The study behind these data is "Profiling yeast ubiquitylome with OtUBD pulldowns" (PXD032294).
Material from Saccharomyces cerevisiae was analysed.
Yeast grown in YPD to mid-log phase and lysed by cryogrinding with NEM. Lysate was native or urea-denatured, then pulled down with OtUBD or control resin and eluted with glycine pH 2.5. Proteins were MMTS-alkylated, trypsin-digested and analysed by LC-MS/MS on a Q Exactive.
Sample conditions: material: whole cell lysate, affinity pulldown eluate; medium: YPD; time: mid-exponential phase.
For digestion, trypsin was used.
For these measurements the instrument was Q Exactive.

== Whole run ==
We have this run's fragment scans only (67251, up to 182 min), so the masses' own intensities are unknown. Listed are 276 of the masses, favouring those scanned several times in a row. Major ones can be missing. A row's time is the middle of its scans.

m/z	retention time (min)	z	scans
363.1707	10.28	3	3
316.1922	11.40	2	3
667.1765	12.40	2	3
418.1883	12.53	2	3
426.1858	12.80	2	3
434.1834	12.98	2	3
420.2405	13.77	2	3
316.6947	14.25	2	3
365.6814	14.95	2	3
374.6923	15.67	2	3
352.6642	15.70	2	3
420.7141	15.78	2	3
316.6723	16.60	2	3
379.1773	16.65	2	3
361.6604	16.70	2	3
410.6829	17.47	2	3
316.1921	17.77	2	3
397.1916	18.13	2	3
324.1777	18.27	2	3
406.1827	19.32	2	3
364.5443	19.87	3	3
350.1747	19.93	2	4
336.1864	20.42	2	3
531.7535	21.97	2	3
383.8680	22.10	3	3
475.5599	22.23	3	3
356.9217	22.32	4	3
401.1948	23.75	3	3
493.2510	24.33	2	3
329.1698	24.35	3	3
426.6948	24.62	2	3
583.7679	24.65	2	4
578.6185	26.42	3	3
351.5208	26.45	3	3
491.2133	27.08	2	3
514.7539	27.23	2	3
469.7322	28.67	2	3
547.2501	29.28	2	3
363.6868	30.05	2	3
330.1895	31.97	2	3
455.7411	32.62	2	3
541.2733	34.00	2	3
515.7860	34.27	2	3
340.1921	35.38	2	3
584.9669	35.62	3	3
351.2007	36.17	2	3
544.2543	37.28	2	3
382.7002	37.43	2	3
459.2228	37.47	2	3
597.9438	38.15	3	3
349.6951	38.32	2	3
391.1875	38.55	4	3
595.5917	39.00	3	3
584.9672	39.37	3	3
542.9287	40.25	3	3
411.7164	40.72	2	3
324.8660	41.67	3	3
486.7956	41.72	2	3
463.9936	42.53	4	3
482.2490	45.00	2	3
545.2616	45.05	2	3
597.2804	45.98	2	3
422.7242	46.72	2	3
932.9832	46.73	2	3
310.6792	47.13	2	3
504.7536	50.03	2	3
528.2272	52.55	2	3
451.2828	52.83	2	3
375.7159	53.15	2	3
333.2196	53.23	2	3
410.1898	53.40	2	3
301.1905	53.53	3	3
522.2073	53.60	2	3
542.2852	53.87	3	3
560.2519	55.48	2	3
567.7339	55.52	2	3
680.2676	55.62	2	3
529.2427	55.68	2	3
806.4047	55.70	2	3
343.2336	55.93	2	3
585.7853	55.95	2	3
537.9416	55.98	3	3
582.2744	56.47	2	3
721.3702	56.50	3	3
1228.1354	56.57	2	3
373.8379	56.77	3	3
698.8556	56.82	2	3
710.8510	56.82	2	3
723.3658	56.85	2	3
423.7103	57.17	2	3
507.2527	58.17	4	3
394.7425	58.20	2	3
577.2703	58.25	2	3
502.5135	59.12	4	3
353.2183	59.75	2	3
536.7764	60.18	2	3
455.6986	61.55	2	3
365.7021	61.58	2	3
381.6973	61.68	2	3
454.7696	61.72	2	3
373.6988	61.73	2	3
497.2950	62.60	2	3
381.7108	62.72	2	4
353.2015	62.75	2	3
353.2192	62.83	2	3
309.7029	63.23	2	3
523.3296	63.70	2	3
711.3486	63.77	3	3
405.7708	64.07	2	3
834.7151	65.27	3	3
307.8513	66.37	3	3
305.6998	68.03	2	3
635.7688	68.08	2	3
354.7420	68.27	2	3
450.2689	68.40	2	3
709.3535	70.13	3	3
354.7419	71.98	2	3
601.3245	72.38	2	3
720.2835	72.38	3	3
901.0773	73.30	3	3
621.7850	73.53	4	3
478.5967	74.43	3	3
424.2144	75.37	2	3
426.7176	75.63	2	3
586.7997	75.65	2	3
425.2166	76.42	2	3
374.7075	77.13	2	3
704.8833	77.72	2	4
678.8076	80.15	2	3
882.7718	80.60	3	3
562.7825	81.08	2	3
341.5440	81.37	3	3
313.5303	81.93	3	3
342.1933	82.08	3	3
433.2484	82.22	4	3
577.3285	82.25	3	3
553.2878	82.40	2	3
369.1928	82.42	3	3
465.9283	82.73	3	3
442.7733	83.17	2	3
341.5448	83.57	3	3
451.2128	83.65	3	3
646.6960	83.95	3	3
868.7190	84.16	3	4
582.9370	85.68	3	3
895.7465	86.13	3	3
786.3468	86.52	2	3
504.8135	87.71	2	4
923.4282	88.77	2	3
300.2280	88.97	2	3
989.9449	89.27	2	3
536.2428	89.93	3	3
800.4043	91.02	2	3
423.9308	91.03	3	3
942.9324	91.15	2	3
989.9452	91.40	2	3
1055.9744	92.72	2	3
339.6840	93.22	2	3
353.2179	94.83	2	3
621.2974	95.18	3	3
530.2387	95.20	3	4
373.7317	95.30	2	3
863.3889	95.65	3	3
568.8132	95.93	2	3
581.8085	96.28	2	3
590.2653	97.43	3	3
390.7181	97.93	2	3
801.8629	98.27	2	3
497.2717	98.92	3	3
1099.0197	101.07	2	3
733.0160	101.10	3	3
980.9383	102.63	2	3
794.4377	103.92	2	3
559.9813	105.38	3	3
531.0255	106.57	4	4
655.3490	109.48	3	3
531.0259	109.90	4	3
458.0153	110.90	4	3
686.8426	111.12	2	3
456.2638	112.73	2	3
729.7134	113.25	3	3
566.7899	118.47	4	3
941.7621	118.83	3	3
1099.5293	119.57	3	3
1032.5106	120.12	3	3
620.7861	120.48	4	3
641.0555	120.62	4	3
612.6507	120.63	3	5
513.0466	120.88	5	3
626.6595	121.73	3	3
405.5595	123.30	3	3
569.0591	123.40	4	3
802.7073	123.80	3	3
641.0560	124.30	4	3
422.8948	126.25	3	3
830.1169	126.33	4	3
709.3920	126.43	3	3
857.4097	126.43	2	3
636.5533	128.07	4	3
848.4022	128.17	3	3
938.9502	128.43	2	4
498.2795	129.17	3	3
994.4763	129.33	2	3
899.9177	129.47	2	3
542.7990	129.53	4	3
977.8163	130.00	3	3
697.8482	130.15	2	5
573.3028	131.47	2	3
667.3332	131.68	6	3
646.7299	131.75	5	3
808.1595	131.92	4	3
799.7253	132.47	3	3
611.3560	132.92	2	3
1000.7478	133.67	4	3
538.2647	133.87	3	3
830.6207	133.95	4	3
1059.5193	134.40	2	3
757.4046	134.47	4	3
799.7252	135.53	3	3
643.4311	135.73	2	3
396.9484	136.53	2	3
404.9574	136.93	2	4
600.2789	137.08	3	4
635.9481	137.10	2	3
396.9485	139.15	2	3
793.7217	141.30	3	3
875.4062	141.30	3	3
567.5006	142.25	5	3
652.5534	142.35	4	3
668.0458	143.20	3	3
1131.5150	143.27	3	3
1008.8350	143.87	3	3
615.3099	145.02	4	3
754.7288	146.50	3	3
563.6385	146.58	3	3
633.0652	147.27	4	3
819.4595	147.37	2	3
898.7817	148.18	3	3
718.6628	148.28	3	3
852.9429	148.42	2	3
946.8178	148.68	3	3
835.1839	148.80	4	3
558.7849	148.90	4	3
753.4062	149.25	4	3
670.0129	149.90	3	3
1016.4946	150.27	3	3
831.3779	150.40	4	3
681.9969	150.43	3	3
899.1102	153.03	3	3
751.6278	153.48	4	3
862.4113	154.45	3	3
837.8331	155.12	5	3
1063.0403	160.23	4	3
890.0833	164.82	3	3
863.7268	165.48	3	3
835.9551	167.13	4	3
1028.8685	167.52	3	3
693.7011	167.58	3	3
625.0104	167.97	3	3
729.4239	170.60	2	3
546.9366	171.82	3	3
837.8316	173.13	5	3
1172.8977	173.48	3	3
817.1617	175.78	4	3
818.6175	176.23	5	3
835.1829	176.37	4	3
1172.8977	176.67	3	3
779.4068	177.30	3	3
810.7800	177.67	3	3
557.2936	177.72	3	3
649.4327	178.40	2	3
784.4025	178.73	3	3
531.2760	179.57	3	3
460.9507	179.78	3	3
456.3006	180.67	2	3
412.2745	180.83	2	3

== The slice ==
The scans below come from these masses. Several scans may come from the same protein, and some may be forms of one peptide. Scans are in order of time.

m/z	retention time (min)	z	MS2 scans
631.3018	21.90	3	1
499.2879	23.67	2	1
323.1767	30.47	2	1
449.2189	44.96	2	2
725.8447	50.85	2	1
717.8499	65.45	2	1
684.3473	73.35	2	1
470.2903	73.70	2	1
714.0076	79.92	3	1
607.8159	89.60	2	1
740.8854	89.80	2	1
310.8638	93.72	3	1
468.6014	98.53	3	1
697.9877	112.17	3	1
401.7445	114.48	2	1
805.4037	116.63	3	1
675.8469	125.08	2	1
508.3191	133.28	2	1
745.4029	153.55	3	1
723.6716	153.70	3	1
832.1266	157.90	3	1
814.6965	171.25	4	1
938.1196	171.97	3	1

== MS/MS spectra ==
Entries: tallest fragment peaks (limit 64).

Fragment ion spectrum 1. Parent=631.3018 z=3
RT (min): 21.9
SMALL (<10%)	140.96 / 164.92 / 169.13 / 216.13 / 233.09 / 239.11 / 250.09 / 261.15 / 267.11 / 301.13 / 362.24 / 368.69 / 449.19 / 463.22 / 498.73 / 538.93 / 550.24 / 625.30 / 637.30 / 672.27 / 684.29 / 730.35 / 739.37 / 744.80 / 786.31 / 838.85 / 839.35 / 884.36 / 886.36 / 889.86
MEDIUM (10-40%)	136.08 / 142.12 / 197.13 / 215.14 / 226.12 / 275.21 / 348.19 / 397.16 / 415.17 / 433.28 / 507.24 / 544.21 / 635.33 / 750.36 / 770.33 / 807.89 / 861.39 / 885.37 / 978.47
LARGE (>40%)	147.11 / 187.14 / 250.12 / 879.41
Candidate sequences:
1) NYHEQNKVEDSDASKK, 90%
Labelled peaks:
mz,ion
136.08,Imm-Y
147.11,y1
216.13,int SK
239.11,int HE-CO
250.12,a2
267.11,int HE
275.21,y2
301.13,int YH
362.24,y3
397.16,b3-H2O
415.17,b3
433.28,y4
449.19,b7-NH3++
498.73,b8-NH3++
507.24,b8++
538.93,y14+++
544.21,b4
625.30,precursor-H2O+++
635.33,y6
672.27,b5
739.37,y13++
750.36,y7
807.89,y14++
861.39,y8-H2O
879.41,y8
978.47,y9

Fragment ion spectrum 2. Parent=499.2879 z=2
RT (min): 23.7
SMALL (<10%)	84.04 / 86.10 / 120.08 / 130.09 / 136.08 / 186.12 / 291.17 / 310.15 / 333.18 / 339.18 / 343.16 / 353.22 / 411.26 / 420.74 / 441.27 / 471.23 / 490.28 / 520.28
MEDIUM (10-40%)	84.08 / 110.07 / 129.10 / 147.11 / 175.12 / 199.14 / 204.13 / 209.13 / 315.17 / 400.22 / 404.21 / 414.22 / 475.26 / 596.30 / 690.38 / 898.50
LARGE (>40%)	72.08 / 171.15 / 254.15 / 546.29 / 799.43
Candidate sequences: unidentified

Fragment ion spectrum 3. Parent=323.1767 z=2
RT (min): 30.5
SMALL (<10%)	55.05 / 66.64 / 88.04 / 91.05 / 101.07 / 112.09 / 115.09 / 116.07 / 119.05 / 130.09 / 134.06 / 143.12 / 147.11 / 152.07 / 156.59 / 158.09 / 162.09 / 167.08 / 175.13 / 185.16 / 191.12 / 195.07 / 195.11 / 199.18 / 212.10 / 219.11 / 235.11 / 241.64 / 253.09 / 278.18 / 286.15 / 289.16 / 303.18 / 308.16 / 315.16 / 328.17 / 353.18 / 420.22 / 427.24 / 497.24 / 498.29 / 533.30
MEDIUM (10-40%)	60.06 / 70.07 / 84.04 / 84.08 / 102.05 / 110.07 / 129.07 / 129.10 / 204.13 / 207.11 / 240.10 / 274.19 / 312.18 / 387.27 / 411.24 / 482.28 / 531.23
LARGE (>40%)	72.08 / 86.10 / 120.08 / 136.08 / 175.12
Candidate sequences: no peptide assigned

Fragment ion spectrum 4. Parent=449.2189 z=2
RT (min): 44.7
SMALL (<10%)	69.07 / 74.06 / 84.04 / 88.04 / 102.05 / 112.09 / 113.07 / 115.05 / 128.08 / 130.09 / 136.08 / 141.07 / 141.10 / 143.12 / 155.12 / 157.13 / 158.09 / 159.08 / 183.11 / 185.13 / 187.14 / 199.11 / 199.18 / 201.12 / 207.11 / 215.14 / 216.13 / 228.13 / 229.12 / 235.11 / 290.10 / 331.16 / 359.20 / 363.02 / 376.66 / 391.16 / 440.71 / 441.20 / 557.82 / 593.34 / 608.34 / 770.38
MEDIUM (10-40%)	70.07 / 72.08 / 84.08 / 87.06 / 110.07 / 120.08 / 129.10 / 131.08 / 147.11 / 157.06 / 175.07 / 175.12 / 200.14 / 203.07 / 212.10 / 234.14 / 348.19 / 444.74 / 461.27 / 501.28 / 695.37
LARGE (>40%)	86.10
Candidate sequences:
1) SDSFINSK, 99%
Labelled peaks:
mz,ion
84.08,Imm-K-NH3
86.10,Imm-L/I
87.06,Imm-N
88.04,Imm-D
120.08,Imm-F
129.10,y1-H2O
130.09,y1-NH3
147.11,y1
175.07,a2
203.07,b2
216.13,y2-H2O
234.14,y2
290.10,b3
331.16,y3-NH3
348.19,y3
440.71,precursor-NH3++
461.27,y4
608.34,y5
695.37,y6

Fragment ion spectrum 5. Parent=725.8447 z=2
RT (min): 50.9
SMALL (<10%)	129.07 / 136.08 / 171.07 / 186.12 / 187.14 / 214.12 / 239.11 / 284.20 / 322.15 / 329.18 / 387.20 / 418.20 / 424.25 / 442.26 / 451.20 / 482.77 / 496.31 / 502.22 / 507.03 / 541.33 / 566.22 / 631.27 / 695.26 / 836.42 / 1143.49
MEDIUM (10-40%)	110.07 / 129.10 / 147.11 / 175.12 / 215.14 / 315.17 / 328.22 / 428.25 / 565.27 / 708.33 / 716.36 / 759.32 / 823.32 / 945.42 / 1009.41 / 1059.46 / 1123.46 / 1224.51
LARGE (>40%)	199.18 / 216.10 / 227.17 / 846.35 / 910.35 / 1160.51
Candidate sequences:
1) IITNVSQEDEM(ox)R, 99%
Labelled peaks:
mz,ion
175.12,y1
186.12,int NV-CO
187.14,int IT-CO
199.18,a2
214.12,int NV
215.14,int IT
216.10,int TN
227.17,b2
315.17,int TNV
322.15,y2
328.22,b3
329.18,int ITN
424.25,b4-H2O
428.25,int ITNV
442.26,b4
451.20,y3
502.22,y4-CH4SO
541.33,b5
566.22,y4
631.27,y5-CH4SO
695.26,y5
759.32,y6-CH4SO
823.32,y6
846.35,y7-CH4SO
910.35,y7
945.42,y8-CH4SO
1009.41,y8
1059.46,y9-CH4SO
1123.46,y9
1160.51,y10-CH4SO
1224.51,y10

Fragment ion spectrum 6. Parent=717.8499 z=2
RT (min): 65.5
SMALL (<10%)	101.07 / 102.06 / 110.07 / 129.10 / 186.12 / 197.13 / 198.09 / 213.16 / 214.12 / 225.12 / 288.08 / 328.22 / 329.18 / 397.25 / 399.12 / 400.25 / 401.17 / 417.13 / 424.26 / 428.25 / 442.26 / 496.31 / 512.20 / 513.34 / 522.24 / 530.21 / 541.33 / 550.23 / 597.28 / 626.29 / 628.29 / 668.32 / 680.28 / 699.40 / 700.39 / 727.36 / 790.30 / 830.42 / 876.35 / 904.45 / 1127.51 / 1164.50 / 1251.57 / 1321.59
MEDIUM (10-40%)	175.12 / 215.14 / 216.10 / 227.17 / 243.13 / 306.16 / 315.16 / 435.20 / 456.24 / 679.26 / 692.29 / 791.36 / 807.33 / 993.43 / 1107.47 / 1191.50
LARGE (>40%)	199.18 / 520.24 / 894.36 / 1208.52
Compared with scan 5, this peptide measures about 15.99 Da lighter. The peaks in common include that scan's b2, b3, b4, b5 and y1. Shifted by that mass: that scan's y2 to 306.16, y3 to 435.20, y4 to 550.23, y5 to 679.26, y6 to 807.33.
Candidate sequences:
1) IITNVSQEDEMR, 99%
Labelled peaks:
mz,ion
101.07,Imm-Q
102.06,Imm-E
175.12,y1
186.12,int NV-CO
197.13,int IT-H2O
198.09,int TN-H2O
199.18,a2
214.12,int NV
215.14,int IT
216.10,int TN
227.17,b2
306.16,y2
315.16,int TNV
328.22,b3
329.18,int ITN
424.26,b4-H2O
428.25,int ITNV
435.20,y3
442.26,b4
513.34,a5
541.33,b5
550.23,y4
679.26,y5
790.30,y6-NH3
807.33,y6
876.35,y7-H2O
894.36,y7
993.43,y8
1107.47,y9
1191.50,y10-NH3
1208.52,y10
1321.59,y11

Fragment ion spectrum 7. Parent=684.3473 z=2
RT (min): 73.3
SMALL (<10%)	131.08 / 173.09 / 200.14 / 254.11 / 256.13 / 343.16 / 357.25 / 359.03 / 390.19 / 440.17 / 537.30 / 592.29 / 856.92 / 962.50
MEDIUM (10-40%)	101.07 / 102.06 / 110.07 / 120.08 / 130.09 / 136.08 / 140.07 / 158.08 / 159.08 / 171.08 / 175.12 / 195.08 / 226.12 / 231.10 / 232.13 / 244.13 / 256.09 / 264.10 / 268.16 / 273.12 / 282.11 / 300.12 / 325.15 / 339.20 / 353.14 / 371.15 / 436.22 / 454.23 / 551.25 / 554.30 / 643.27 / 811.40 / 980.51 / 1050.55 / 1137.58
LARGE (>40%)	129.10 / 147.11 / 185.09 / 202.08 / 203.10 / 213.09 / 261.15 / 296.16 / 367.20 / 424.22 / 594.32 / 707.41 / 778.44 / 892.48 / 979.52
Candidate sequences:
1) ETSASNALGLYNK, 90%
Labelled peaks:
mz,ion
102.06,a1
129.10,y1-H2O
130.09,y1-NH3
131.08,int SA-CO
136.08,Imm-Y
147.11,y1
159.08,int SA
202.08,int SN
203.10,a2
213.09,b2-H2O
231.10,b2
244.13,y2-NH3
261.15,y2
273.12,int ASN
300.12,b3-H2O
371.15,b4-H2O
424.22,y3
537.30,y4
594.32,y5
643.27,b7-H2O
707.41,y6
778.44,y7
892.48,y8
962.50,y9-NH3
979.52,y9
1050.55,y10
1137.58,y11

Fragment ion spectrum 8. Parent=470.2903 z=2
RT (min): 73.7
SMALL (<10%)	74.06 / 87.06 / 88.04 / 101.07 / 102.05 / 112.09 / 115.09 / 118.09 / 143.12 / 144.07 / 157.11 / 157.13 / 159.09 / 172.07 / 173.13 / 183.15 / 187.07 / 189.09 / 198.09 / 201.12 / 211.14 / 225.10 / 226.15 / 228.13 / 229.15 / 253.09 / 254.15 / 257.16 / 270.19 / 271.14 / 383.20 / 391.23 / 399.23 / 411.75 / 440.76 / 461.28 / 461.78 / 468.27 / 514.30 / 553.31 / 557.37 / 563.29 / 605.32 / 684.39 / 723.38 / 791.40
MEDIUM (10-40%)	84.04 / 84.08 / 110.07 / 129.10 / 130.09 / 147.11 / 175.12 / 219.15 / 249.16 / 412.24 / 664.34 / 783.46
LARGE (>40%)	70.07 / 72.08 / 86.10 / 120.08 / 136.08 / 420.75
Candidate sequences:
1) RPELGLRV, 95%
Labelled peaks:
mz,ion
70.07,Imm-P
72.08,Imm-V
84.04,Imm-E-H2O
86.10,Imm-L/I
102.05,Imm-E
112.09,Imm-R-NH3
118.09,y1
257.16,y2-NH3
383.20,b3
411.75,b7++
461.28,precursor-H2O++
461.78,precursor-NH3++
553.31,b5
557.37,y5
783.46,y7

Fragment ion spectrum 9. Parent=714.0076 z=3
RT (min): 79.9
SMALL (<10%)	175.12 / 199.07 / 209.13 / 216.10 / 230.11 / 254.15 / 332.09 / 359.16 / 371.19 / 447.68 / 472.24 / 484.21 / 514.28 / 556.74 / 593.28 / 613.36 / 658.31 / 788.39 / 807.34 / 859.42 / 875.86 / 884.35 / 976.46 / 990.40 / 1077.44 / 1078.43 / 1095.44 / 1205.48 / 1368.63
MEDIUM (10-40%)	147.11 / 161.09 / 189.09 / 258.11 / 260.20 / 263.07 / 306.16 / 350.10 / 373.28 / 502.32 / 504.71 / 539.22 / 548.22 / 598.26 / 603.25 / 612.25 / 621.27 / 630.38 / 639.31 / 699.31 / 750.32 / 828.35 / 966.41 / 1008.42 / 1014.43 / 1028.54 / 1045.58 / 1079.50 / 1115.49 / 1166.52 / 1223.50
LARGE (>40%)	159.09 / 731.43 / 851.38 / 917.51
Candidate sequences:
1) TSSAHHEGSNSQWTQELLK, 99%
Labelled peaks:
mz,ion
147.11,y1
159.09,Imm-W
161.09,a2
189.09,b2
216.10,int SQ
230.11,int TQ
258.11,b3-H2O
260.20,y2
359.16,int TQE
371.19,int QEL
373.28,y3
447.68,b9++
484.21,b5
502.32,y4
504.71,b10++
514.28,y8-H2O++
539.22,b11-H2O++
548.22,b11++
593.28,a6
612.25,b12++
613.36,y5-NH3
621.27,b6
630.38,y5
731.43,y6
750.32,b7
807.34,b8
875.86,b16-NH3++
917.51,y7
976.46,y17++
990.40,b10-H2O
1008.42,b10
1028.54,y8-NH3
1077.44,b11-H2O
1095.44,b11
1205.48,b12-H2O
1223.50,b12

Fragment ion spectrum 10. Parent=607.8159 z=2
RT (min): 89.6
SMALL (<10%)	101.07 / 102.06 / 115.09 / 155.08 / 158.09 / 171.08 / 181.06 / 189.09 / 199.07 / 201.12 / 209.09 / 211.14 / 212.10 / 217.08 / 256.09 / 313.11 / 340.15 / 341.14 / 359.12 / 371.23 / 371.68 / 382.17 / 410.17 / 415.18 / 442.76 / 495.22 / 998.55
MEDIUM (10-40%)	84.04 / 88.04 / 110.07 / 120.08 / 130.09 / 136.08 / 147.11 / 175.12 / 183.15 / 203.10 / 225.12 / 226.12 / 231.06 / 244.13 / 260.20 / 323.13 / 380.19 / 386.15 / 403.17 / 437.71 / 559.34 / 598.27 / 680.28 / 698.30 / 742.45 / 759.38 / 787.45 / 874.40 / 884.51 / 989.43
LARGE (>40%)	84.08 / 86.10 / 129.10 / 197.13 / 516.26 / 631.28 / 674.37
Candidate sequences: no confident match

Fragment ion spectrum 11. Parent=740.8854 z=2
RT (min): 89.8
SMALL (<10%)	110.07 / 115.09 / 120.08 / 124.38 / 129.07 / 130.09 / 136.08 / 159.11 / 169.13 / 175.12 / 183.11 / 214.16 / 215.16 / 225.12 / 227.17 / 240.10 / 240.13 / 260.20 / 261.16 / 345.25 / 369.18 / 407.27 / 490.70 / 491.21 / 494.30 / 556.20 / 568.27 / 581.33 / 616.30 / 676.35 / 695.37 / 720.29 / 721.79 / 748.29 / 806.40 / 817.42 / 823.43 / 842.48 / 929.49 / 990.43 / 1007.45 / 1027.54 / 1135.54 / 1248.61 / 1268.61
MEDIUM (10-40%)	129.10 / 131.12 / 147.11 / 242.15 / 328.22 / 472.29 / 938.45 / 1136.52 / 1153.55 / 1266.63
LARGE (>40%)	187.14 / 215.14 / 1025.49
Candidate sequences:
1) TILQSDQNSSFIK, 99%
Labelled peaks:
mz,ion
120.08,Imm-F
129.10,y1-H2O
130.09,y1-NH3
147.11,y1
187.14,a2
214.16,int LQ-CO
215.14,b2
227.17,int IL
242.15,int LQ
260.20,y2
328.22,b3
407.27,y3
494.30,y4
568.27,y10-H2O++
581.33,y5
695.37,y6
806.40,y7-NH3
823.43,y7
938.45,y8
1025.49,y9
1135.54,y10-H2O
1136.52,y10-NH3
1153.55,y10
1248.61,y11-H2O
1266.63,y11

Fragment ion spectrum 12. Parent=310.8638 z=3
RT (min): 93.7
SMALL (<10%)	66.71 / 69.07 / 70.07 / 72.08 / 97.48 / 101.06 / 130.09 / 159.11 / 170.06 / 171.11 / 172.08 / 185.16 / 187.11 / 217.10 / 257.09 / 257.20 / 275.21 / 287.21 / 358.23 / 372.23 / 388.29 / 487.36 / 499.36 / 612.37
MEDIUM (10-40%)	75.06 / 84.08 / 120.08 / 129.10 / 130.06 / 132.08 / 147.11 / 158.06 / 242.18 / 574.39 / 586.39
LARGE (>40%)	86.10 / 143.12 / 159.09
Candidate sequences:
1) GIWSVLKK, 99%
Labelled peaks:
mz,ion
72.08,Imm-V
84.08,Imm-K-NH3
86.10,Imm-L/I
129.10,y1-H2O
130.09,y1-NH3
143.12,a2
147.11,y1
159.09,Imm-W
159.11,int SV-CO
171.11,b2
187.11,int SV
242.18,int LK
257.20,y2-H2O
275.21,y2
372.23,y6-NH3++
388.29,y3
487.36,y4
574.39,y5

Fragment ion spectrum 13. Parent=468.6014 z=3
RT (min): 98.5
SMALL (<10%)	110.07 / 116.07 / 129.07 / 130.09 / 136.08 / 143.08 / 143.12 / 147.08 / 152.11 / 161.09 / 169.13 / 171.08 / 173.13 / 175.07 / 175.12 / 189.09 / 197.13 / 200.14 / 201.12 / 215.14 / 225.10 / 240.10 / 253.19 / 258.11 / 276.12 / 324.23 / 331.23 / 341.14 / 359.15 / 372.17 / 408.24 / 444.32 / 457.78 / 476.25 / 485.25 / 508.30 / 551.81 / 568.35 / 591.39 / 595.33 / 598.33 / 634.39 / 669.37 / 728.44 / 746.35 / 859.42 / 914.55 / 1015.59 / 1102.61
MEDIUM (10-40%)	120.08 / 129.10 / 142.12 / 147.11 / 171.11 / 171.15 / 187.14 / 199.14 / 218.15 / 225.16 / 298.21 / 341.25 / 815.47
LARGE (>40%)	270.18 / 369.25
Candidate sequences:
1) ITSSTVSHFILAK, 99%
Labelled peaks:
mz,ion
110.07,Imm-H
120.08,Imm-F
129.10,y1-H2O
130.09,y1-NH3
147.11,y1
187.14,a2
197.13,b2-H2O
200.14,y2-H2O
201.12,y2-NH3
215.14,b2
218.15,y2
258.11,int TSS-H2O
276.12,int TSS
298.21,int ILA
331.23,y3
372.17,int SHF
408.24,y7++
444.32,y4
457.78,y8++
485.25,int SHFI
508.30,y9++
551.81,y10++
591.39,y5
595.33,y11++
728.44,y6
815.47,y7
914.55,y8
1015.59,y9

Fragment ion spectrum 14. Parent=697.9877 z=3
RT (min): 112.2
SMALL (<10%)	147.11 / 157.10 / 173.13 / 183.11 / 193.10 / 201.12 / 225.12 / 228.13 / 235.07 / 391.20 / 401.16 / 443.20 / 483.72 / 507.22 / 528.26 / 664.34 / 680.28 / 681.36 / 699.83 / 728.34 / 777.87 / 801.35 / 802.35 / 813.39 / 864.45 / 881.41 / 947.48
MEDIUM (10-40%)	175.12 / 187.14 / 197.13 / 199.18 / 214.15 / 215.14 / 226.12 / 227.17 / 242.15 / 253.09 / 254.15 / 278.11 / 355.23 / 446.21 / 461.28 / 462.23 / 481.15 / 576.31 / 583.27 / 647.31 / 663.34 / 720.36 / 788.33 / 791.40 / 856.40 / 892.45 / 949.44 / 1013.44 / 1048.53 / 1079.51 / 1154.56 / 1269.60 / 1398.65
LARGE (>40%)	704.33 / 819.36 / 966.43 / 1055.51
Candidate sequences:
1) M(ox)SYKDFPQLFN(deam)GGQATDR, 99%
Labelled peaks:
mz,ion
175.12,y1
235.07,b2
391.20,y3
443.20,b7++
462.23,y4
483.72,y9++
507.22,b8++
647.31,y6
704.33,y7
788.33,b6
801.35,y8-H2O
819.36,y8
949.44,b8-CH4SO
966.43,y9
1013.44,b8
1079.51,y10

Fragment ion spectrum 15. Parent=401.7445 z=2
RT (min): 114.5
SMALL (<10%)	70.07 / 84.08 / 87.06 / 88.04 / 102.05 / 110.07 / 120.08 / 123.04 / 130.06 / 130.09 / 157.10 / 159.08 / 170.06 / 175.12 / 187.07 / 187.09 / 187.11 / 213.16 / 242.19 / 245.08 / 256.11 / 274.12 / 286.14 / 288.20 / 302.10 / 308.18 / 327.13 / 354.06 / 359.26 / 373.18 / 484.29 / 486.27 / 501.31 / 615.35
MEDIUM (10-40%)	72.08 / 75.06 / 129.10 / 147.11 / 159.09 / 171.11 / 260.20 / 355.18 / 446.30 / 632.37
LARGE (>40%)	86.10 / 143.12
Candidate sequences:
1) GIWSVLK, 50%
2) GLWSVLK, 50%
Labelled peaks for the leading candidate:
mz,ion
72.08,Imm-V
84.08,Imm-K-NH3
86.10,Imm-L/I
129.10,y1-H2O
130.09,y1-NH3
143.12,a2
147.11,y1
159.09,Imm-W
171.11,b2
187.11,int SV
213.16,int VL
242.19,y2-H2O
256.11,int WS-H2O
260.20,y2
274.12,int WS
308.18,y5-NH3++
355.18,int WSV-H2O
359.26,y3
373.18,int WSV
446.30,y4
486.27,int IWSV
615.35,y5-NH3
632.37,y5

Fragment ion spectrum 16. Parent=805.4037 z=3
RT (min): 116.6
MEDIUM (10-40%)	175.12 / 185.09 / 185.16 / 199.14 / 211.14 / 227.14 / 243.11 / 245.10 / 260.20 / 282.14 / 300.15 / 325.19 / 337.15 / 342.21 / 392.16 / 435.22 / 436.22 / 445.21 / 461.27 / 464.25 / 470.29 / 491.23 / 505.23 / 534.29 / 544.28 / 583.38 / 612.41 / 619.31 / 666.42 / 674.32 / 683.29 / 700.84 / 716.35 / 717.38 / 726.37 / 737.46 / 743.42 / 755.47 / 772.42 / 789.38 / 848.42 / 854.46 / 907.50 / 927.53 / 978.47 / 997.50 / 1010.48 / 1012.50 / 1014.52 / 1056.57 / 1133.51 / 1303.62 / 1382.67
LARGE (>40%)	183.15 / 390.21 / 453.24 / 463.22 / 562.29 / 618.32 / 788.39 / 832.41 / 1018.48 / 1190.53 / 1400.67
Candidate sequences:
1) PTTYVPINQPIGDGEDVIDTNR, 90%
Labelled peaks:
mz,ion
175.12,y1
183.15,int PI-CO
211.14,int PI
243.11,int NQ
282.14,b3-H2O
300.15,b3
325.19,int PIN
390.21,y3
435.22,a4
445.21,b4-H2O
453.24,int PINQ
463.22,b4
505.23,y4
534.29,a5
544.28,b5-H2O
562.29,b5
618.32,y5
700.84,y13++
717.38,y6
772.42,b7
832.41,y7
997.50,b9-NH3
1014.52,b9
1018.48,y9
1133.51,y10
1190.53,y11
1303.62,y12
1382.67,y13-H2O
1400.67,y13

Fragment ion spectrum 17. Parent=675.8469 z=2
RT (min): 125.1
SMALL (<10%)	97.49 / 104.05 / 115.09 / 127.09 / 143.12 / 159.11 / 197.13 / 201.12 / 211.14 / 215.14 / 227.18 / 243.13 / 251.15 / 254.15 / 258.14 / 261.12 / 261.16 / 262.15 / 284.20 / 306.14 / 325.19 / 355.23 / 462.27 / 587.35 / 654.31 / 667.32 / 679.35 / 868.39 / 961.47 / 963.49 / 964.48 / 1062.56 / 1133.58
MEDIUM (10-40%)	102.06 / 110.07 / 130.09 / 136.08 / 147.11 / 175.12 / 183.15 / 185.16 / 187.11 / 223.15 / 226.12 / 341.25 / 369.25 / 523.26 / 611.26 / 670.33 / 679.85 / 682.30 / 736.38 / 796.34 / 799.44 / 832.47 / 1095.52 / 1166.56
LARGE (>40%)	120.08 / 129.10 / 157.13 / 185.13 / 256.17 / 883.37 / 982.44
Candidate sequences:
1) AIAIVSNAC(mmts)SSIR, 99%
Labelled peaks:
mz,ion
157.13,a2
159.11,int VS-CO
175.12,y1
185.13,b2
187.11,int VS
201.12,int SI
256.17,b3
284.20,int AIV
341.25,a4
369.25,b4
462.27,y4
611.26,y5
682.30,y6
796.34,y7
883.37,y8
982.44,y9
1095.52,y10
1166.56,y11

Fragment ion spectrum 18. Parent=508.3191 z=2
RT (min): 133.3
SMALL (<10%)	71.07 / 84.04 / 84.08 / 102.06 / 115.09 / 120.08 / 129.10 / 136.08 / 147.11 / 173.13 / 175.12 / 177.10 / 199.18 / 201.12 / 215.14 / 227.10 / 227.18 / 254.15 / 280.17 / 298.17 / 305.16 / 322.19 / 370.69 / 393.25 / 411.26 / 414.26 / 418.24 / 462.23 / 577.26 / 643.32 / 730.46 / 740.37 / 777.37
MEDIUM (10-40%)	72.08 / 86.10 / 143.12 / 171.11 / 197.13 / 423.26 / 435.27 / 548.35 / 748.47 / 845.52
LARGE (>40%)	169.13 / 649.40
Candidate sequences:
1) AVPVTLLFR, 99%
Labelled peaks:
mz,ion
72.08,Imm-V
86.10,Imm-L/I
120.08,Imm-F
143.12,a2
169.13,int VP-CO
171.11,b2
173.13,int VT-CO
175.12,y1
197.13,int VP
199.18,int LL-CO
201.12,int VT
215.14,int TL
227.18,int LL
280.17,int PVT-H2O
298.17,int PVT
305.16,y2-NH3
322.19,y2
411.26,int PVTL
414.26,y7-H2O++
418.24,y3-NH3
423.26,y7++
435.27,y3
548.35,y4
649.40,y5
730.46,y6-H2O
748.47,y6
845.52,y7

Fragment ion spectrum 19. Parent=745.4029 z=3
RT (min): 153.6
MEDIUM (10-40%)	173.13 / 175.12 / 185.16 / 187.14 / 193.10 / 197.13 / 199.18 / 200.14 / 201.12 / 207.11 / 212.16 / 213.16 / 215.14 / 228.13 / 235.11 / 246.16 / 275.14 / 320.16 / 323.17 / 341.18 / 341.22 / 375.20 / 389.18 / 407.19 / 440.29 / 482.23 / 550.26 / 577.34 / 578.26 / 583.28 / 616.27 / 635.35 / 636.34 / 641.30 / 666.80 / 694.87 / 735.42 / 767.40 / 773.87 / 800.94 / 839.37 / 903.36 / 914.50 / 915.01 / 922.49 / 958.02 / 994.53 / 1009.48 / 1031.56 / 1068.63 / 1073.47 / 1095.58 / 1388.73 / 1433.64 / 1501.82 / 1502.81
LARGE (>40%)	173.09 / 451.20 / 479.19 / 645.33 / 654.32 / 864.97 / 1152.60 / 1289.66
Candidate sequences:
1) TAFSVGAVLVHGTQVLATGYSR, 99%
Labelled peaks:
mz,ion
173.09,b2
175.12,y1
185.16,int VL-CO
200.14,int QV-CO
207.11,int FS-CO
213.16,int VL
228.13,int QV
235.11,int FS
320.16,b3
341.22,int QVL
375.20,y7-H2O++
389.18,b4-H2O
407.19,b4
482.23,y4
583.28,y5
645.33,y12++
654.32,y6
694.87,y13++
767.40,y7
800.94,y15++
864.97,y17++
914.50,y18++
915.01,y18++ iso1
958.02,y19++
994.53,y9
1031.56,y20++
1095.58,y10
1152.60,y11
1289.66,y12
1388.73,y13
1501.82,y14

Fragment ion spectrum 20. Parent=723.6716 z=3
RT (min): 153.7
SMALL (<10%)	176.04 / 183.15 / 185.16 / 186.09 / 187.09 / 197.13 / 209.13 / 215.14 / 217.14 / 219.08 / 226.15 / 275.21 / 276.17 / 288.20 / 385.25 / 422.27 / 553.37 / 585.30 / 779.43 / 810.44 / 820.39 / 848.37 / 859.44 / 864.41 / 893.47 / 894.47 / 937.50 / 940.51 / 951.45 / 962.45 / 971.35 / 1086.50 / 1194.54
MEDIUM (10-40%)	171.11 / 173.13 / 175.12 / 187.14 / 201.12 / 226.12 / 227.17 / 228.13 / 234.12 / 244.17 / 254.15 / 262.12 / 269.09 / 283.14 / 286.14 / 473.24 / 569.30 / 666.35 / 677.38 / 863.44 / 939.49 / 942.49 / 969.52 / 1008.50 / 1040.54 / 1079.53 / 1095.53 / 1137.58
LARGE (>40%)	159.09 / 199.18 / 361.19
Candidate sequences:
1) NFVLPQEM(ox)DDTWNQFLR, 99%
Labelled peaks:
mz,ion
159.09,Imm-W
175.12,y1
234.12,a2
262.12,b2
288.20,y2
361.19,b3
677.38,y5
848.37,y13++
863.44,y6
1079.53,y8
1194.54,y9

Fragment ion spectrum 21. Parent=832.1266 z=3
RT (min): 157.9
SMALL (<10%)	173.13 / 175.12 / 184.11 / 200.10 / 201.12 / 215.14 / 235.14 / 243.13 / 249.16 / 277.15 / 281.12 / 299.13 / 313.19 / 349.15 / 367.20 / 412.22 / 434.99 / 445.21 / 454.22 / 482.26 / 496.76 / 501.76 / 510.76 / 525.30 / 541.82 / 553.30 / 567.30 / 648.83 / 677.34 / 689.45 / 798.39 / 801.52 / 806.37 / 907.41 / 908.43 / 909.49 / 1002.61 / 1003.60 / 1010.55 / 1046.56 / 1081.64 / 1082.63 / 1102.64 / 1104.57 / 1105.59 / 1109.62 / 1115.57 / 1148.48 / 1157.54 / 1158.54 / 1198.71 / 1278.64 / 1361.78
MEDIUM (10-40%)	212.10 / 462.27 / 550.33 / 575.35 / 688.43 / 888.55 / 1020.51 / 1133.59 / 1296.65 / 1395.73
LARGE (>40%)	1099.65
Candidate sequences:
1) SPNAGLHETLIYVPNSLLISISR, 99%
Labelled peaks:
mz,ion
173.13,int SL-CO
175.12,y1
184.11,int PN-CO
201.12,int SL
212.10,int PN
215.14,int TL
249.16,int IY-CO
277.15,int IY
281.12,b3-H2O
299.13,b3
412.22,int PNSL
445.21,b9-H2O++
454.22,b9++
462.27,y4
501.76,b10-H2O++
510.76,b10++
525.30,int PNSLL
541.82,y10-NH3++
550.33,y10++
567.30,b11++
575.35,y5
648.83,b12++
677.34,b7
688.43,y6
801.52,y7
806.37,b8
888.55,y8
907.41,b9
1020.51,b10
1081.64,y10-H2O
1082.63,y10-NH3
1099.65,y10
1115.57,b11-H2O
1133.59,b11
1198.71,y11
1278.64,b12-H2O
1296.65,b12
1361.78,y12
1395.73,b13

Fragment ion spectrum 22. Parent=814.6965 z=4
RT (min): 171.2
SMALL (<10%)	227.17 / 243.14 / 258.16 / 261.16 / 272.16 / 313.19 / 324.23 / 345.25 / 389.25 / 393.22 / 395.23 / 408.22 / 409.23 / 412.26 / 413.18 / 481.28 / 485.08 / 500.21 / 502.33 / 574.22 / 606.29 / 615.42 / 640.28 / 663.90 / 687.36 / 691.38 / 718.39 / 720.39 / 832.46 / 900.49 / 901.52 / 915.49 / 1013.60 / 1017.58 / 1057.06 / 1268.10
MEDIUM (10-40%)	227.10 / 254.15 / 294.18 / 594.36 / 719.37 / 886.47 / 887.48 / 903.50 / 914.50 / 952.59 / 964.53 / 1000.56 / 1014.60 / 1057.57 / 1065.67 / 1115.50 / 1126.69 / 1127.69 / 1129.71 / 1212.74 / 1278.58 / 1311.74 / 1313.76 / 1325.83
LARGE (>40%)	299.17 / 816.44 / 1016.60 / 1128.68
Candidate sequences:
1) NALLASLFSPEWVSDANDLFISHLLLNKK, 90%
Labelled peaks:
mz,ion
254.15,int LAS-H2O
272.16,int LAS
299.17,b3
389.25,y3
395.23,b4-NH3
412.26,b4
413.18,int PEW
500.21,int SPEW
502.33,y4
615.42,y5
914.50,y16++
952.59,y8
1065.67,y9
1212.74,y10
1325.83,y11

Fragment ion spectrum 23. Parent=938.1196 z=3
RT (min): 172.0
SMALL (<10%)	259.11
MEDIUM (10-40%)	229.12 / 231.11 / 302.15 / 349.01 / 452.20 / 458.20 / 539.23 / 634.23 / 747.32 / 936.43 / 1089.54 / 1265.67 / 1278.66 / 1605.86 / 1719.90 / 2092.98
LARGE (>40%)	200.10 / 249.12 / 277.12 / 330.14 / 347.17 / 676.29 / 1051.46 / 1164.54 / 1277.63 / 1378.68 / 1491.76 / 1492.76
Candidate sequences:
1) EFAQVDTGSSADILTLLDFLHSC(mmts)GVK, 90%
Labelled peaks:
mz,ion
200.10,int AQ
229.12,int DI
249.12,a2
259.11,b2-H2O
277.12,b2
330.14,b3-H2O
347.17,int FAQ
452.20,y4
458.20,b4-H2O
539.23,y5
676.29,y6
936.43,y8
1051.46,y9
1164.54,y10
1277.63,y11
1378.68,y12
1491.76,y13
1492.76,y13 iso1
1719.90,y15

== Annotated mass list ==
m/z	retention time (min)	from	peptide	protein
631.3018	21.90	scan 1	NYHEQNKVEDSDASKK	RTT101
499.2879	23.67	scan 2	unknown	-
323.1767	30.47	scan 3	unknown	-
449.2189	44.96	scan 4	SDSFINSK	UFD4
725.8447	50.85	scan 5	IITNVSQEDEM(ox)R	RTT101
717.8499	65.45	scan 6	IITNVSQEDEMR	RTT101
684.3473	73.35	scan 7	ETSASNALGLYNK	RTT101
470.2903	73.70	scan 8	RPELGLRV	STT3
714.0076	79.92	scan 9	TSSAHHEGSNSQWTQELLK	RTT101
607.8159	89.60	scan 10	unknown	-
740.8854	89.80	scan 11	TILQSDQNSSFIK	RTT101
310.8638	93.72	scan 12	GIWSVLKK	UFD4
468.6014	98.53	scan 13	ITSSTVSHFILAK	UFD4
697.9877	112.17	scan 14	M(ox)SYKDFPQLFN(deam)GGQATDR	STT3
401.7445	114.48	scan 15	GIWSVLK (I or L uncertain)	UFD4 (or a close relative)
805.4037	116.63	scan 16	PTTYVPINQPIGDGEDVIDTNR	GEF1
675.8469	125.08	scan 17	AIAIVSNAC(mmts)SSIR	UFD4
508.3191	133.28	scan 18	AVPVTLLFR	GEF1
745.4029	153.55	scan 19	TAFSVGAVLVHGTQVLATGYSR	RIB2
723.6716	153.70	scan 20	NFVLPQEM(ox)DDTWNQFLR	RTT101
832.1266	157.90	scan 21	SPNAGLHETLIYVPNSLLISISR	UFD4
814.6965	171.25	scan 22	NALLASLFSPEWVSDANDLFISHLLLNKK	RTT101
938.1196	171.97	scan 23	EFAQVDTGSSADILTLLDFLHSC(mmts)GVK	UFD4

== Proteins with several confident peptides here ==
- Scans 1, 5, 6, 7, 9, 11, 20 and 22: 7 peptides of Cullin-8 (RTT101, P47050). These scans cover residues 19-31, 298-326, 494-506, 524-535, 612-644 and 765-783 of its 842 residues.
- Scans 4, 12, 13, 15, 17, 21 and 23: 7 peptides of Ubiquitin fusion degradation protein 4 (UFD4, P33202). These scans cover residues 322-334, 448-470, 739-746, 773-785 and 985-1018 of its 1483 residues. 1 of the peptides could also come from a close relative.
- Scans 8 and 14: 2 peptides of Dolichyl-diphosphooligosaccharide--protein glycosyltransferase subunit STT3 (STT3, P39007). These scans cover residues 632-649 and 711-718 of its 718 residues.
- Scans 16 and 18: 2 peptides of Anion/proton exchange transporter GEF1 (GEF1, P37020). These scans cover residues 2-23 and 698-706 of its 779 residues.